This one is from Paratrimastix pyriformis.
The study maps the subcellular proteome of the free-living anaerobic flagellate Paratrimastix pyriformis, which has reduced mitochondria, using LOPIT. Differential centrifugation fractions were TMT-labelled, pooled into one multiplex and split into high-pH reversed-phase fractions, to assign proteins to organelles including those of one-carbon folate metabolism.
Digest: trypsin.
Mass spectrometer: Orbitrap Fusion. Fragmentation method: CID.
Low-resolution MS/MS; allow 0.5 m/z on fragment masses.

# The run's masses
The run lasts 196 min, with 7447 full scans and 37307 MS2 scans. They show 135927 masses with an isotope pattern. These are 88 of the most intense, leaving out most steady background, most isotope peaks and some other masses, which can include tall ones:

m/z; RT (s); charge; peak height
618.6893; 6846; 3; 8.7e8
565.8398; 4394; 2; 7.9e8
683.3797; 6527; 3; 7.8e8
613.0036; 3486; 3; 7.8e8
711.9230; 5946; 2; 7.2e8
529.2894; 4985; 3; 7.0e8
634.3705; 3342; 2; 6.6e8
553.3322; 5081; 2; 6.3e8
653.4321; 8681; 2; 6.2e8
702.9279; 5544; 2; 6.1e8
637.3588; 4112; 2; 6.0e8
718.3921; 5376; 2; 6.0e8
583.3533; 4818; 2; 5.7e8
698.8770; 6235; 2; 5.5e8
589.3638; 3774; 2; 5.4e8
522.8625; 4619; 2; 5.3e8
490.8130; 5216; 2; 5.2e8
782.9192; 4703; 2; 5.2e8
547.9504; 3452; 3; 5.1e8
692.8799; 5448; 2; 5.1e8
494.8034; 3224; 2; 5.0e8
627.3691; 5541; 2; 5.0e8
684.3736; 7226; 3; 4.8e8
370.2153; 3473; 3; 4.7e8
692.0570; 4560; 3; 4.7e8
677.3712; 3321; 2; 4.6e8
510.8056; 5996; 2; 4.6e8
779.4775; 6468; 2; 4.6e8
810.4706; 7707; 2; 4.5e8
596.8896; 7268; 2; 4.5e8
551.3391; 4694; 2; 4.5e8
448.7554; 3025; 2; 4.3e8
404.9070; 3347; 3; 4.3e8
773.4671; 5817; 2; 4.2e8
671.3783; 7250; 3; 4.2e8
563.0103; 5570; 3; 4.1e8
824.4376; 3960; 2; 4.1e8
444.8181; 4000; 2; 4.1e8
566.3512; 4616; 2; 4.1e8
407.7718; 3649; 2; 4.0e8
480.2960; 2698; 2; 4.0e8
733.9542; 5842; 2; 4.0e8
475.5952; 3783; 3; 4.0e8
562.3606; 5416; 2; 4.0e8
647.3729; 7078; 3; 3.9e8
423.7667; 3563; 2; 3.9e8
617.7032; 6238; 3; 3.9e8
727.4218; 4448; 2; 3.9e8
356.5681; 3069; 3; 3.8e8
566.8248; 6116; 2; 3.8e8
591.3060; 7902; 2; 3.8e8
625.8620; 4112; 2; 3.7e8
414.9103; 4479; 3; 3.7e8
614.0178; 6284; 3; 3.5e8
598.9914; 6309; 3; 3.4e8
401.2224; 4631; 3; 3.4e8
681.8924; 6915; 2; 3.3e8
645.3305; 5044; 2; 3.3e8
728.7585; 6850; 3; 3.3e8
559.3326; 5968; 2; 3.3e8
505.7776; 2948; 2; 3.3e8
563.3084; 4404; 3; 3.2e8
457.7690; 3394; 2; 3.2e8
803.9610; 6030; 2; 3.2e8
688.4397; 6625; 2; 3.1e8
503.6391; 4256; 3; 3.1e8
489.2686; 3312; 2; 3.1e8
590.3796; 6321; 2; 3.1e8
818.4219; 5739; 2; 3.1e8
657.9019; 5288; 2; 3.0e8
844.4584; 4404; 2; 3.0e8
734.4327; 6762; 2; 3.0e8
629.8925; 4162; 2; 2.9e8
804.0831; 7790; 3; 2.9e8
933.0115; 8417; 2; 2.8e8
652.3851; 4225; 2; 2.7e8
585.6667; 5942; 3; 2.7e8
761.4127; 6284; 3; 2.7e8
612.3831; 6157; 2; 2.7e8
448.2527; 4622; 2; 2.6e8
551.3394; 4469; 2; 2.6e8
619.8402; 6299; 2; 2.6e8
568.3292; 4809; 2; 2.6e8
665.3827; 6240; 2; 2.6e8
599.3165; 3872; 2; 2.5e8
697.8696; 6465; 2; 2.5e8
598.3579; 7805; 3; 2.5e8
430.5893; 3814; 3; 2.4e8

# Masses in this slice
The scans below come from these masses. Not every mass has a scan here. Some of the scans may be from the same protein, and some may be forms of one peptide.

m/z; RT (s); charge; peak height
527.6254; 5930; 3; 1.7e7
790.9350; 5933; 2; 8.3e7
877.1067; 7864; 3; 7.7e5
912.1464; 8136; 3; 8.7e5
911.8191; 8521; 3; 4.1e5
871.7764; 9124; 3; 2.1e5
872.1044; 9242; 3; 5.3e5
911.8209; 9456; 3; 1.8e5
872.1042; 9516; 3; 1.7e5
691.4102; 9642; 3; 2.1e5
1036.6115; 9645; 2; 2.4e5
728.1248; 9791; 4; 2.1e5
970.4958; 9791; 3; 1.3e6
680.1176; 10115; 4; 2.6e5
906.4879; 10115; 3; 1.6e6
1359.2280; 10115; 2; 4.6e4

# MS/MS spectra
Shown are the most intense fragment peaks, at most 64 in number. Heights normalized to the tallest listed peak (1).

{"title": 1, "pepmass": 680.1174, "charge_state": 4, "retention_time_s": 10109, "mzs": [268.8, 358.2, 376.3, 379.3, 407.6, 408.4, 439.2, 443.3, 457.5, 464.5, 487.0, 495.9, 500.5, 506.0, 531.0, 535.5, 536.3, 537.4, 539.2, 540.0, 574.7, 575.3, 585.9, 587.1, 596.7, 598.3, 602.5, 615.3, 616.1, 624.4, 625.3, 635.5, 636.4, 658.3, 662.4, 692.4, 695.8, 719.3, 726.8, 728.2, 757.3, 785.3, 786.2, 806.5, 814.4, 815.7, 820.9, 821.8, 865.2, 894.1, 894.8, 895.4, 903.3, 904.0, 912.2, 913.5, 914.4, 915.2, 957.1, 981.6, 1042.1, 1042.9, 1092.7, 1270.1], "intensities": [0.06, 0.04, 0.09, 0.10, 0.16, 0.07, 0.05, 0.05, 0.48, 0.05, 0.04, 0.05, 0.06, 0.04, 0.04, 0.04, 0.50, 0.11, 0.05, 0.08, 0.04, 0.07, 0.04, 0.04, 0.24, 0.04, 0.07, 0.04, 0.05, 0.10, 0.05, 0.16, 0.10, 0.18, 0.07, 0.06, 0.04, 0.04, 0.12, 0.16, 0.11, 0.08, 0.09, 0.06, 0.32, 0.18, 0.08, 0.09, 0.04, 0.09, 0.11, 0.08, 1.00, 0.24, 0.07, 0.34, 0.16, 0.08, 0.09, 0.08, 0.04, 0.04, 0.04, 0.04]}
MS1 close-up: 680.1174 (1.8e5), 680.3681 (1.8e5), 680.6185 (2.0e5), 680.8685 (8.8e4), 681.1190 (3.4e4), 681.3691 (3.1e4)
Likeliest peptide: (tmt)-MPEAVGVPMESIVASIANGVC(cam)K(tmt)
Assignment confidence: high
Protein: fructose-bisphosphate aldolase (FBA, A0SNW9)
Peak annotations:
y1 +K(tmt): 376.3
y2 +C(cam): 536.3
y2++: 268.8
y3 +V: 635.5
y4 +G: 692.4
y5 +N: 806.5
y6++ +A: 439.2
y7++ +I: 495.9
y10++ +VAS: 624.4
y15++: 903.3
b4: 658.3
b5 +V: 757.3
b5++: 379.3
b6 +G: 814.4
b7 +V: 913.5
b7++: 457.5
b14++: 820.9
b19++: 1042.1
y15-H2O++: 894.1
b7-H2O: 895.4
b12-H2O++: 726.8
y2 isotope: 537.4
b7 isotope: 914.4

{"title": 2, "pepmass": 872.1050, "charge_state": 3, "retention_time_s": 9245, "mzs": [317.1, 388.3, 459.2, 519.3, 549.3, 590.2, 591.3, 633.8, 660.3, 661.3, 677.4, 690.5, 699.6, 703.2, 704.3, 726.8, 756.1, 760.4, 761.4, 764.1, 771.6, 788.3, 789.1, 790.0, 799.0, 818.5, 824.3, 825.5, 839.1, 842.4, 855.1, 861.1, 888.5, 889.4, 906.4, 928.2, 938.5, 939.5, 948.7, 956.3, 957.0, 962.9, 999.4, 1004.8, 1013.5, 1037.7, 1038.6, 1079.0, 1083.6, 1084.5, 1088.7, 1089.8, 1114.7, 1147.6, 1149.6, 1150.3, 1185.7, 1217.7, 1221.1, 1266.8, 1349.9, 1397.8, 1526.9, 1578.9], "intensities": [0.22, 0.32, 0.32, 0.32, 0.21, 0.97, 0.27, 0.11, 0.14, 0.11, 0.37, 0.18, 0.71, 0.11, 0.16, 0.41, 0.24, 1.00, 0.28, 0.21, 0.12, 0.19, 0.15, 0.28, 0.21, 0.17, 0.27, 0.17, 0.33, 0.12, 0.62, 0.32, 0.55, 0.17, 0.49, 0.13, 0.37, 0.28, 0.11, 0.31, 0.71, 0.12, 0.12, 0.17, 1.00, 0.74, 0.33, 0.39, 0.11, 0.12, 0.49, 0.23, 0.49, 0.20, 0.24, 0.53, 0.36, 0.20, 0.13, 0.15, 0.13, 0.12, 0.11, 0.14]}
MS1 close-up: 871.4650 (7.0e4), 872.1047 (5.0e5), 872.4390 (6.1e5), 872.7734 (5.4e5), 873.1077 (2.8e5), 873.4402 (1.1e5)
Likeliest peptide: (tmt)-YGVGAFNVNN(deam)MESLQGIMAAAAR
Assignment confidence: low
Could also be: (tmt)-YGVGAFNVN(deam)NMESLQGIMAAAAR (low); (tmt)-YGVGAFN(deam)VNNMESLQGIMAAAAR (very low)
These differ only in where the modification sits.
Protein: fructose-bisphosphate aldolase (FBA, A0SNW9)
Peak annotations for the first candidate:
y3 +AAR: 317.1
y4 +A: 388.3
y5 +A: 459.2
y6 +M: 590.2
y7 +I: 703.2
y8 +G: 760.4
y9 +Q: 888.5
y11 +SL: 1088.7
y12 +E: 1217.7
y16++: 839.1
b3 +(tmt)-YGV: 549.3
b5 +GA: 677.4
b6 +F: 824.3
b7 +N: 938.5
b8 +V: 1037.7
b10 +NN(deam): 1266.8
b11 +M: 1397.8
b11++: 699.6
b12 +E: 1526.9
b12++: 764.1
b15++ +SLQ: 928.2
b16++ +G: 956.3
b17++ +I: 1013.5
b20++ +MAA: 1149.6
b22++ +AA: 1221.1
b11-H2O++: 690.5
b14-H2O++: 855.1
y6 isotope: 591.3
y8 isotope: 761.4
b6 isotope: 825.5
y9 isotope: 889.4
b7 isotope: 939.5
b8 isotope: 1038.6
y11 isotope: 1089.8

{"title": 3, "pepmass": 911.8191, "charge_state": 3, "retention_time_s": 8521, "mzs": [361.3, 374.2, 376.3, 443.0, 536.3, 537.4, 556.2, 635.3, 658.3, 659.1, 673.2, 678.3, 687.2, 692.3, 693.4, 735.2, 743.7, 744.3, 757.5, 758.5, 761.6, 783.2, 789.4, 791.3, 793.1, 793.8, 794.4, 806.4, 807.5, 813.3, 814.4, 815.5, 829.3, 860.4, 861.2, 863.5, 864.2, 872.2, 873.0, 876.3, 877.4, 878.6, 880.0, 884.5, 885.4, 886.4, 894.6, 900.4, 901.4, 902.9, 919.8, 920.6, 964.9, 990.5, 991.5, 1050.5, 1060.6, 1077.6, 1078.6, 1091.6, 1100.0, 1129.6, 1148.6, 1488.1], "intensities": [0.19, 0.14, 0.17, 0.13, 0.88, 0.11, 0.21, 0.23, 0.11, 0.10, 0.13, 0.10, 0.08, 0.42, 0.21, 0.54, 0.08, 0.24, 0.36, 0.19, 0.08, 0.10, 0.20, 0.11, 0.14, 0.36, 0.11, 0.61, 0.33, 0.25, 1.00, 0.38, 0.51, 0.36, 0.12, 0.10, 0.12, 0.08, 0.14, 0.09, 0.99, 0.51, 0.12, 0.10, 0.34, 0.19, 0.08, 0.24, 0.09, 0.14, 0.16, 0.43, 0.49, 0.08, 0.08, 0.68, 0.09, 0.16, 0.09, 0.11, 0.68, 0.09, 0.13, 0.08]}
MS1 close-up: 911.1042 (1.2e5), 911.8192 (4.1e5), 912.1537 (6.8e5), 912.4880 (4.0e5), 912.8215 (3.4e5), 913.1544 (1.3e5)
Compared with scan 1, the neutral mass is about 15.99 Da heavier. Shared peaks include scan 1's b4, b5, b6, y1, y2, y3, y4 and y5. Moved by the same mass, divided by the ion's charge: scan 1's b14++ to 829.3, b19++ to 1050.5.
Likeliest peptide: (tmt)-MPEAVGVPM(ox)ESIVASIANGVC(cam)K(tmt)
Assignment confidence: high
Protein: fructose-bisphosphate aldolase (FBA, A0SNW9)
Peak annotations:
y1 +K(tmt): 376.3
y2 +C(cam): 536.3
y3 +V: 635.3
y4 +G: 692.3
y5 +N: 806.4
y6 +A: 877.4
y7 +I: 990.5
y8 +S: 1077.6
y9 +A: 1148.6
b1 +(tmt)-M: 361.3
b4 +PEA: 658.3
b5 +V: 757.5
b6 +G: 814.4
b11++: 687.2
b12++ +I: 744.3
b13++ +V: 793.8
b14++ +A: 829.3
b17++ +SIA: 964.9
b19++ +NG: 1050.5
b20++ +V: 1100.0
y6-NH3: 860.4
y8-NH3: 1060.6
b11-H2O++: 678.3
b15-H2O++: 863.5
y5-NH3 or y13++: 789.4
a9 or y20-H2O++: 1129.6
y2 isotope: 537.4
y4 isotope: 693.4
b5 isotope: 758.5
y5 isotope: 807.5
b6 isotope: 815.5
y6 isotope: 878.6
y8 isotope: 1078.6

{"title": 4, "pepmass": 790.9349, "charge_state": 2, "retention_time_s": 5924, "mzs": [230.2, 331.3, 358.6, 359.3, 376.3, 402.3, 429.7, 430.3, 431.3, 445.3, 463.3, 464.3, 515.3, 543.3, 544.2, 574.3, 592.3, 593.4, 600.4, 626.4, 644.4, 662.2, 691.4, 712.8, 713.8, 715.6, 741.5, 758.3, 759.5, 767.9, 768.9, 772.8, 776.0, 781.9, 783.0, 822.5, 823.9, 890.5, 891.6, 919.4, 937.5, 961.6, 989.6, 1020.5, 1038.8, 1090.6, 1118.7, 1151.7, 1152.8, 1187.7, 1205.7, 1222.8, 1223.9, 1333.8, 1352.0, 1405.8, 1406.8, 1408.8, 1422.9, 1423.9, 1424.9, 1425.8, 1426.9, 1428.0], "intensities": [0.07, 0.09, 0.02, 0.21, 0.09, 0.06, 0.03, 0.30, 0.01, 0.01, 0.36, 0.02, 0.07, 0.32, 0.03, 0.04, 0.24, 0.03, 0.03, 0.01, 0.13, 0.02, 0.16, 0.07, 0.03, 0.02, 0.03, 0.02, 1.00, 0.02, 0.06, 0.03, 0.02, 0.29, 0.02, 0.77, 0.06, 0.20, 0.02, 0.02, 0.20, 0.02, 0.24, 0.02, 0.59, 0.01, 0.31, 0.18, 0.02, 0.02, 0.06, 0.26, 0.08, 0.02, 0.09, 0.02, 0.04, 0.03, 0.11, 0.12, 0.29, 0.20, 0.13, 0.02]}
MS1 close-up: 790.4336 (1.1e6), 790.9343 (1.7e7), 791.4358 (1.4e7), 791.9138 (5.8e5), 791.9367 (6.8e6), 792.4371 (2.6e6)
Likeliest peptide: (tmt)-EAITDMVESK(tmt)
Assignment confidence: high
Protein: fructose-bisphosphate aldolase (FBA, A0SNW9)
Peak annotations:
y1 +K(tmt): 376.3
y2 +S: 463.3
y3 +E: 592.3
y4 +V: 691.4
y5 +M: 822.5
y6 +D: 937.5
y7 +T: 1038.8
y8 +I: 1151.7
y9 +A: 1222.8
b2 +(tmt)-EA: 430.3
b3 +I: 543.3
b4 +T: 644.4
b5 +D: 759.5
b6 +M: 890.5
b7 +V: 989.6
b8 +E: 1118.7
y2-H2O: 445.3
y3-H2O: 574.3
y6-H2O: 919.4
y7-H2O: 1020.5
b5-H2O: 741.5
a1: 331.3
a2: 402.3
a3: 515.3
a7: 961.6
b1 or y1-NH3: 359.3
prec-H2O++: 781.9
b2 isotope: 431.3
y2 isotope: 464.3
b3 isotope: 544.2
y3 isotope: 593.4
b6 isotope: 891.6
y8 isotope: 1152.8
y9 isotope: 1223.9

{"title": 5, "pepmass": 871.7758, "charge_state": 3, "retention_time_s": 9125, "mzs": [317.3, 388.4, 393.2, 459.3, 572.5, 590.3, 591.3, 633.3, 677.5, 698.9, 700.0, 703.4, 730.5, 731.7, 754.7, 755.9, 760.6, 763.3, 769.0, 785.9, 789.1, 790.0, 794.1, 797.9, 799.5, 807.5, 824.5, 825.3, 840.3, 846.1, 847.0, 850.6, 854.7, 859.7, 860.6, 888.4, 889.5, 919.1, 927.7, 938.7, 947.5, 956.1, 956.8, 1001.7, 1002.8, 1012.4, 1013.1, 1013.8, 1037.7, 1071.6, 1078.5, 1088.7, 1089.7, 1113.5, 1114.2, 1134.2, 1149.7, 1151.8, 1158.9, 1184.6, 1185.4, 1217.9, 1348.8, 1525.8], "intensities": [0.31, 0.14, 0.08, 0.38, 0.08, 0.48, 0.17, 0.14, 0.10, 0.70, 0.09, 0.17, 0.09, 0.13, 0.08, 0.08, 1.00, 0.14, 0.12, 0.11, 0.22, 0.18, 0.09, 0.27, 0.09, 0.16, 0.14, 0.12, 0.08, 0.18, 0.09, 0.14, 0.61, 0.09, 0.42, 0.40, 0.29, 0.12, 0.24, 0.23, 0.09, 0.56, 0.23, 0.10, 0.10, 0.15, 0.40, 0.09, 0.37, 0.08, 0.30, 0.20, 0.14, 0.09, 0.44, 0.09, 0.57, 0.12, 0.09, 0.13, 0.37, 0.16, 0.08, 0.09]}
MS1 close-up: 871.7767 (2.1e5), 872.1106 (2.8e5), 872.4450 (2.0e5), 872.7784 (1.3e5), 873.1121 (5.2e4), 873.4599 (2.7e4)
Likeliest peptide: (tmt)-YGVGAFNVNNMESLQGIMAAAAR
Assignment confidence: high
Protein: fructose-bisphosphate aldolase (FBA, A0SNW9)
Peak annotations:
y3 +AAR: 317.3
y4 +A: 388.4
y5 +A: 459.3
y6 +M: 590.3
y7 +I: 703.4
y8 +G: 760.6
y9 +Q: 888.4
y10 +L: 1001.7
y11 +S: 1088.7
y12 +E: 1217.9
y13 +M: 1348.8
y15++ +NN: 789.1
b1 +(tmt)-Y: 393.2
b5: 677.5
b6 +F: 824.5
b7 +N: 938.7
b8 +V: 1037.7
b9 +N: 1151.8
b11++ +NM: 698.9
b12 +E: 1525.8
b12++: 763.3
b15++ +SLQ: 927.7
b16++ +G: 956.1
b18++ +IM: 1078.5
b21++ +AAA: 1184.6
y11-NH3: 1071.6
b12-H2O++: 754.7
b14-H2O++: 854.7
y6 isotope: 591.3
y9 isotope: 889.5
y11 isotope: 1089.7

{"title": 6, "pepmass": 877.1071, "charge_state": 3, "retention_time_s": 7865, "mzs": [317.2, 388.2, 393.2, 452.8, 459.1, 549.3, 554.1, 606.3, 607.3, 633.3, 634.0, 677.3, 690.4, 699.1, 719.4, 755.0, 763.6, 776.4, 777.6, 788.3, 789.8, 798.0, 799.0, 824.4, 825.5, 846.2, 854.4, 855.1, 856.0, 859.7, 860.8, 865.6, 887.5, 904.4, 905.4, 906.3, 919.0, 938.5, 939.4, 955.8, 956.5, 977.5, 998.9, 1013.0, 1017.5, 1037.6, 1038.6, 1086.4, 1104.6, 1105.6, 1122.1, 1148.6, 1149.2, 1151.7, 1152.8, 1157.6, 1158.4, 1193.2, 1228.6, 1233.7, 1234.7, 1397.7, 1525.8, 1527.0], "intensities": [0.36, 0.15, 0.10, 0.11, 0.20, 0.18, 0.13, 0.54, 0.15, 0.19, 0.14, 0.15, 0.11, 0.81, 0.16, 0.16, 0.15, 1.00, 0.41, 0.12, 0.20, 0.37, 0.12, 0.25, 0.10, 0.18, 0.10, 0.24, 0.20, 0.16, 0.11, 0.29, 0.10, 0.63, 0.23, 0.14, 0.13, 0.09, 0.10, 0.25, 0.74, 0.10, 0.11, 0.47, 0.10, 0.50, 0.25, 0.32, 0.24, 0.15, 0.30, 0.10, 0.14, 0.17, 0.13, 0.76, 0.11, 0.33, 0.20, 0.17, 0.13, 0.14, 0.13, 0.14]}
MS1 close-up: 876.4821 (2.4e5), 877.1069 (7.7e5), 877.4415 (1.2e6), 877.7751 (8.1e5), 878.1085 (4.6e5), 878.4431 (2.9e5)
Compared with scan 5, this peptide measures about 15.99 Da heavier. Shared peaks include scan 5's b9, b11++, b12, b12++, b16++, y3, y4 and y5. Moved by the same mass, divided by the ion's charge: scan 5's b18++ to 1086.4, y7 to 719.4, y8 to 776.4, y9 to 904.4, y10 to 1017.5.
Likeliest peptide: (tmt)-YGVGAFNVNNMESLQGIM(ox)AAAAR
Assignment confidence: high
Protein: fructose-bisphosphate aldolase (FBA, A0SNW9)
Peak annotations:
y3 +AAR: 317.2
y4 +A: 388.2
y5 +A: 459.1
y7 +IM(ox): 719.4
y8 +G: 776.4
y9 +Q: 904.4
y9++: 452.8
y10 +L: 1017.5
y11 +S: 1104.6
y12 +E: 1233.7
y18++: 977.5
b1 +(tmt)-Y: 393.2
b3 +GV: 549.3
b5 +GA: 677.3
b6 +F: 824.4
b7 +N: 938.5
b8 +V: 1037.6
b9 +N: 1151.7
b11++ +NM: 699.1
b12 +E: 1525.8
b12++: 763.6
b16++: 955.8
b18++ +IM(ox): 1086.4
b20++ +AA: 1157.6
b22++ +AA: 1228.6
b13-H2O++: 798.0
y6 or b4: 606.3
y19++ or b17++: 1013.0
y8 isotope: 777.6
b6 isotope: 825.5
y9 isotope: 905.4
b8 isotope: 1038.6
y11 isotope: 1105.6
b9 isotope: 1152.8
y12 isotope: 1234.7

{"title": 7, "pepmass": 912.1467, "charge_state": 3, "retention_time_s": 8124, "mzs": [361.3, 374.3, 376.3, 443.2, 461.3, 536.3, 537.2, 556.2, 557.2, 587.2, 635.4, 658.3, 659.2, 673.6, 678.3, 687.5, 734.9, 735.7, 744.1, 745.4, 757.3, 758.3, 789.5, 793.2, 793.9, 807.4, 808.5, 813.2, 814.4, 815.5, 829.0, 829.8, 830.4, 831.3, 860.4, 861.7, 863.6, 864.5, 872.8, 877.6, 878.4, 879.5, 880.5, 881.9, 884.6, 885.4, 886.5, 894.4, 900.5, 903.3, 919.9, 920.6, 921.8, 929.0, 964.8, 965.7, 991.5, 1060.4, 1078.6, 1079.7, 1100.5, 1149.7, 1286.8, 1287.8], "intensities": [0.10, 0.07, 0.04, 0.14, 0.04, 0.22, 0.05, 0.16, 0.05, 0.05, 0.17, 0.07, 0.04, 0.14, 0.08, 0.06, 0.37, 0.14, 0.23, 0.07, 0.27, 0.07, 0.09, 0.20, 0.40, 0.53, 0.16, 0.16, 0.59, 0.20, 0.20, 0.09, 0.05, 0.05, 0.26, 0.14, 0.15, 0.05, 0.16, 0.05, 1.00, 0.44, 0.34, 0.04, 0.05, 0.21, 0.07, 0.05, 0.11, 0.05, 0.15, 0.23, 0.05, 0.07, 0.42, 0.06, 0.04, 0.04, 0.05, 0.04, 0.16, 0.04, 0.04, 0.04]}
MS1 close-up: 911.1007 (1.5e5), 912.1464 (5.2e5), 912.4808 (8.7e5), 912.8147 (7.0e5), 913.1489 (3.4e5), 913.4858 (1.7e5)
Compared with scan 3, the neutral mass is about 0.98 Da heavier. Shared peaks include that scan's b6, b11++, b12++, b14++, b17++, y1, y2 and y3.
Likeliest peptide: (tmt)-MPEAVGVPM(ox)ESIVASIAN(deam)GVC(cam)K(tmt)
Assignment confidence: fairly high
Protein: fructose-bisphosphate aldolase (FBA, A0SNW9)
Peak annotations:
y1 +K(tmt): 376.3
y2 +C(cam): 536.3
y3 +V: 635.4
y5 +N(deam)G: 807.4
y6 +A: 878.4
y7 +I: 991.5
y8 +S: 1078.6
y9 +A: 1149.7
b1 +(tmt)-M: 361.3
b3 +PE: 587.2
b4 +A: 658.3
b5 +V: 757.3
b6 +G: 814.4
b11++: 687.5
b12++ +I: 744.1
b14++ +VA: 829.0
b15++ +S: 872.8
b16++ +I: 929.0
b17++ +A: 964.8
b20++ +N(deam)GV: 1100.5
y6-H2O: 860.4
b11-H2O++: 678.3
b12-H2O++: 734.9
b16-H2O++: 919.9
a7: 885.4
y13++ or y5-H2O: 789.5
y2 isotope: 537.2
b5 isotope: 758.3
y5 isotope: 808.5
b6 isotope: 815.5
y6 isotope: 879.5
y8 isotope: 1079.7

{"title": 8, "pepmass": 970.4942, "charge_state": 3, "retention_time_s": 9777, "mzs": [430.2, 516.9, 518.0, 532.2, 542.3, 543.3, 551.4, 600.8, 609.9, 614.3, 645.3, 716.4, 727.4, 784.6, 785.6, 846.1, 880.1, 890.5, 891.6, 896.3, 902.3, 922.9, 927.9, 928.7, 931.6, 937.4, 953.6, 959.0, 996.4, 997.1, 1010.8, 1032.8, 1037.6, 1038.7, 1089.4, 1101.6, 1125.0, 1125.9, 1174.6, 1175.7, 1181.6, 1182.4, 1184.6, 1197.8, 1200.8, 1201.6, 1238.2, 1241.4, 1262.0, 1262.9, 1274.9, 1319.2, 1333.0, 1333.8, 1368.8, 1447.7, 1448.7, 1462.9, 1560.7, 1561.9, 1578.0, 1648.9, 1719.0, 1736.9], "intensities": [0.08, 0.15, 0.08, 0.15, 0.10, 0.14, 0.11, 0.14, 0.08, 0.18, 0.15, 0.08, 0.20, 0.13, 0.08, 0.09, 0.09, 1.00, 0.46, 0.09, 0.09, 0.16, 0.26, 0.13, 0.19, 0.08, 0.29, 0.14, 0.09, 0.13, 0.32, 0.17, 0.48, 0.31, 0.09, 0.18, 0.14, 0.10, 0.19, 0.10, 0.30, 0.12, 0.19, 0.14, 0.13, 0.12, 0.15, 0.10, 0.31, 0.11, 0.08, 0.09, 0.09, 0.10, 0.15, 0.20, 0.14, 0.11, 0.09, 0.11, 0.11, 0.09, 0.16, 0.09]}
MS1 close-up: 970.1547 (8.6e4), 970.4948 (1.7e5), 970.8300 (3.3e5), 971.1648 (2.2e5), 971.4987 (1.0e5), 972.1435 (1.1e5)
Likeliest peptide: (tmt)-EAIALGFTSVMIDASHFPFEENVR
Assignment confidence: high
Protein: fructose-bisphosphate aldolase (FBA, A0SNW9)
Peak annotations:
y7: 890.5
y8 +F: 1037.6
y9 +H: 1174.6
y12 +DAS: 1447.7
y13 +I: 1560.7
y15++ +VM: 896.3
b2 +(tmt)-EA: 430.2
b3 +I: 543.3
b4 +A: 614.3
b5 +L: 727.4
b6 +G: 784.6
b7 +F: 931.6
b8 +T: 1032.8
b12: 1462.9
b13 +D: 1578.0
b14 +A: 1648.9
b16++ +SH: 937.4
b17++ +F: 1010.8
b21++: 1262.0
b9-H2O: 1101.6
b10-H2O: 1200.8
b6 isotope: 785.6
y7 isotope: 891.6
y8 isotope: 1038.7
y9 isotope: 1175.7
b10-H2O isotope: 1201.6
y12 isotope: 1448.7

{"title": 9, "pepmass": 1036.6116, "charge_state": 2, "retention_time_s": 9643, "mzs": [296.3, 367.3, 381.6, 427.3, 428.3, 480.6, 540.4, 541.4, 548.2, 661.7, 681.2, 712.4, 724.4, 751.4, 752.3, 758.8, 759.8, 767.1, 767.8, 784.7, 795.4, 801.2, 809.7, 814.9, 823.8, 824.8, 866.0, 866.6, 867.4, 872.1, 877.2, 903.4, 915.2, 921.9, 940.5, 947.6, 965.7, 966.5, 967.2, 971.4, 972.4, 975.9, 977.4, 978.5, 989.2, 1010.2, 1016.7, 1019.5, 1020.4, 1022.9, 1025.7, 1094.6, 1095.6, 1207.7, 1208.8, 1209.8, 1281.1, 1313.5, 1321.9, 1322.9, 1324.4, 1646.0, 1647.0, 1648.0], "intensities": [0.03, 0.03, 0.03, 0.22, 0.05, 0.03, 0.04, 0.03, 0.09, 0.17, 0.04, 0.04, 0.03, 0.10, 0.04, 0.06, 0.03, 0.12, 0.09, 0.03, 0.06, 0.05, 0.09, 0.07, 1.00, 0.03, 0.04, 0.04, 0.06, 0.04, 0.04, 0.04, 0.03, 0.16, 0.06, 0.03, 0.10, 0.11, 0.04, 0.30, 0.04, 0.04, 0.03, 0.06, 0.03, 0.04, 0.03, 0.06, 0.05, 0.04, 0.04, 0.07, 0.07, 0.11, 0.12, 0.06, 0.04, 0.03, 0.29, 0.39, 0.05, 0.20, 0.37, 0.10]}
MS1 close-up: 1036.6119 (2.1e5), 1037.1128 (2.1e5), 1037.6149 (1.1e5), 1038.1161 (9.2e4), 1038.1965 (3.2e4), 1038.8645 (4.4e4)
Likeliest peptide: (tmt)-HLMLAAVELNPNIPVVL
Assignment confidence: high
Protein: fructose-bisphosphate aldolase (FBA, A0SNW9)
Peak annotations:
y4: 427.3
y5 +I: 540.4
y7 +PN: 751.4
y9 +LN: 978.5
b1 +(tmt)-H: 367.3
b4 +LML: 724.4
b5 +A: 795.4
b6 +A: 866.6
b7 +V: 965.7
b8 +E: 1094.6
b8++: 548.2
b9 +L: 1207.7
b10 +N: 1321.9
b10++: 661.7
b12++ +PN: 767.1
b13 +I: 1646.0
b13++: 823.8
b15++ +PV: 921.9
b16++ +V: 971.4
b7-H2O: 947.6
y4 isotope: 428.3
y7 isotope: 752.3

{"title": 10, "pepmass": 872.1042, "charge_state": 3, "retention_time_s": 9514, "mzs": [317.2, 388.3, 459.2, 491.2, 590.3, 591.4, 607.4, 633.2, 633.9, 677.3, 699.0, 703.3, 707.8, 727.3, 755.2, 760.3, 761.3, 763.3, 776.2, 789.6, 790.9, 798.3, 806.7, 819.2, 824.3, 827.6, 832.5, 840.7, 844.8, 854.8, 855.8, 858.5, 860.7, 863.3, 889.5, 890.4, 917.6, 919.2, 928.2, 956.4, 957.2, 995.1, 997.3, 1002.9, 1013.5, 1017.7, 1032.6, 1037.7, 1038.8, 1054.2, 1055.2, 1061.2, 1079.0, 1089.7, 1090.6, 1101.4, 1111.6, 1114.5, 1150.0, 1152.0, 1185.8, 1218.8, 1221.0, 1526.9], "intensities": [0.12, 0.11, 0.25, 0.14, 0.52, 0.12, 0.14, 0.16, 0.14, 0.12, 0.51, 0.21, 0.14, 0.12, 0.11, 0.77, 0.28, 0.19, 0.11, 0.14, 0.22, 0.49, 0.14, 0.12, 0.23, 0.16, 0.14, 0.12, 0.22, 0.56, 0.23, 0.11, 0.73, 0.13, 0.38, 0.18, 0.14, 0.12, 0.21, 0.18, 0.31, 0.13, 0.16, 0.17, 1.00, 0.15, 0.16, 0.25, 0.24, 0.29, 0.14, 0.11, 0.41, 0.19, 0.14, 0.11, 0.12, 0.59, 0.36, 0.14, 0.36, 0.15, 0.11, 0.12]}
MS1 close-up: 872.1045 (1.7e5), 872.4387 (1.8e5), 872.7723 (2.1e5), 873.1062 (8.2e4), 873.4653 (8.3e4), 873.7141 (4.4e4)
Compared with scan 5, this peptide measures about 0.99 Da heavier. The peaks in common include scan 5's b16++, b18++, y3, y4, y5, y6, y7 and y8.
Likeliest peptide: (tmt)-YGVGAFNVNNMESLQ(deam)GIMAAAAR
Assignment confidence: high
Protein: fructose-bisphosphate aldolase (FBA, A0SNW9)
Peak annotations:
y3 +AAR: 317.2
y4 +A: 388.3
y5 +A: 459.2
y6 +M: 590.3
y7 +I: 703.3
y8 +G: 760.3
y9 +Q(deam): 889.5
y11 +SL: 1089.7
y15++: 789.6
y22++: 1111.6
b5: 677.3
b6 +F: 824.3
b8 +NV: 1037.7
b11++ +NNM: 699.0
b12++ +E: 763.3
b14++ +SL: 863.3
b15++ +Q(deam): 928.2
b16++ +G: 956.4
b18++ +IM: 1079.0
b19++ +A: 1114.5
b20++ +A: 1150.0
b22++ +AA: 1221.0
b14-H2O++: 854.8
y6 isotope: 591.4
y8 isotope: 761.3
y9 isotope: 890.4
y11 isotope: 1090.6

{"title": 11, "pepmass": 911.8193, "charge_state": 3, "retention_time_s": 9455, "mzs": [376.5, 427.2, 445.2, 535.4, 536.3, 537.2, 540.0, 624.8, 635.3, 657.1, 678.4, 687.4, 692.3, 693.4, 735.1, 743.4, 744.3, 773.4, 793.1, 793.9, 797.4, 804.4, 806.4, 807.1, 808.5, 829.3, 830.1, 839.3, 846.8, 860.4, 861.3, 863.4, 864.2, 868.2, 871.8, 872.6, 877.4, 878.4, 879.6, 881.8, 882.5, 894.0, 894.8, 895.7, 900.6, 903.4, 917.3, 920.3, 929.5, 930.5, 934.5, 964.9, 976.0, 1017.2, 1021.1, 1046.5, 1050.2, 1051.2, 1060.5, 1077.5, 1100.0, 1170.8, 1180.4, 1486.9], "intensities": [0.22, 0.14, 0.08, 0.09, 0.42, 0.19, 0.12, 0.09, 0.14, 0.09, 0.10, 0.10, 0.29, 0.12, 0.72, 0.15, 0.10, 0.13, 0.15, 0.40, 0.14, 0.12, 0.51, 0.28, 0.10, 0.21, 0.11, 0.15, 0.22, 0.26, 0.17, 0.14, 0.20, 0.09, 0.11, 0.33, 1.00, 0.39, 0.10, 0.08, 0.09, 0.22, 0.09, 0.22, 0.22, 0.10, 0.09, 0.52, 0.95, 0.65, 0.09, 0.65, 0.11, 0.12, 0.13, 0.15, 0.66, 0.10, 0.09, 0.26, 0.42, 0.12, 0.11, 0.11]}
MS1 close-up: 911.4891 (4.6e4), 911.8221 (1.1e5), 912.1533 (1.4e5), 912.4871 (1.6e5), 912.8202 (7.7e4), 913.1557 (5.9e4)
Same precursor as scan 3, but 16 min later. A modification may sit on another residue here, which would move the fragments between the two sites. The peaks in common include that scan's b19++, b20++, y2, y3, y4, y5, y6 and y8.
Likeliest peptide: (tmt)-M(ox)PEAVGVPMESIVASIANGVC(cam)K(tmt)
Assignment confidence: high
Protein: fructose-bisphosphate aldolase (FBA, A0SNW9)
Peak annotations:
y2 +C(cam)K(tmt): 536.3
y3 +V: 635.3
y4 +G: 692.3
y5 +N: 806.4
y6 +A: 877.4
y8 +SI: 1077.5
y15++: 903.4
b5: 773.4
b7 +GV: 929.5
b11++: 687.4
b15++: 872.6
b17++ +IA: 964.9
b19++ +NG: 1050.2
b20++ +V: 1100.0
y6-NH3: 860.4
y8-NH3: 1060.5
y15-H2O++: 894.0
b11-H2O++: 678.4
b12-H2O++: 735.1
b15-H2O++: 863.4
y2 isotope: 537.2
y4 isotope: 693.4
y6-NH3 isotope: 861.3
y6 isotope: 878.4
b7 isotope: 930.5

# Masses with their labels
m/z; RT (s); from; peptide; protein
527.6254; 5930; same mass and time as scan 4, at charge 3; (tmt)-EAITDMVESK(tmt); FBA
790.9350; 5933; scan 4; (tmt)-EAITDMVESK(tmt); FBA
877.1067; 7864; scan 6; (tmt)-YGVGAFNVNNMESLQGIM(ox)AAAAR; FBA
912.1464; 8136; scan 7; (tmt)-MPEAVGVPM(ox)ESIVASIAN(deam)GVC(cam)K(tmt); FBA
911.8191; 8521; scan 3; (tmt)-MPEAVGVPM(ox)ESIVASIANGVC(cam)K(tmt); FBA
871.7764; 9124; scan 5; (tmt)-YGVGAFNVNNMESLQGIMAAAAR; FBA
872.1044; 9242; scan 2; (tmt)-YGVGAFNVNN(deam)MESLQGIMAAAAR (site uncertain); FBA
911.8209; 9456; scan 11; (tmt)-M(ox)PEAVGVPMESIVASIANGVC(cam)K(tmt); FBA
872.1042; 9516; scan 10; (tmt)-YGVGAFNVNNMESLQ(deam)GIMAAAAR; FBA
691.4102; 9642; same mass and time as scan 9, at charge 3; (tmt)-HLMLAAVELNPNIPVVL; FBA
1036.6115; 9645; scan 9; (tmt)-HLMLAAVELNPNIPVVL; FBA
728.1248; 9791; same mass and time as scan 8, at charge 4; (tmt)-EAIALGFTSVMIDASHFPFEENVR; FBA
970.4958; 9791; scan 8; (tmt)-EAIALGFTSVMIDASHFPFEENVR; FBA
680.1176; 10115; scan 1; (tmt)-MPEAVGVPMESIVASIANGVC(cam)K(tmt); FBA
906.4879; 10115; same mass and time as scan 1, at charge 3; (tmt)-MPEAVGVPMESIVASIANGVC(cam)K(tmt); FBA
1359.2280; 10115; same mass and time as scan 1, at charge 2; (tmt)-MPEAVGVPMESIVASIANGVC(cam)K(tmt); FBA

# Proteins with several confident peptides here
- Scans 1, 2, 3, 4, 5, 6, 7, 8, 9, 10 and 11: 5 peptides of fructose-bisphosphate aldolase (FBA, A0SNW9). These scans cover residues 18-40, 64-80, 93-116, 228-249 and 286-295 of its 323 residues.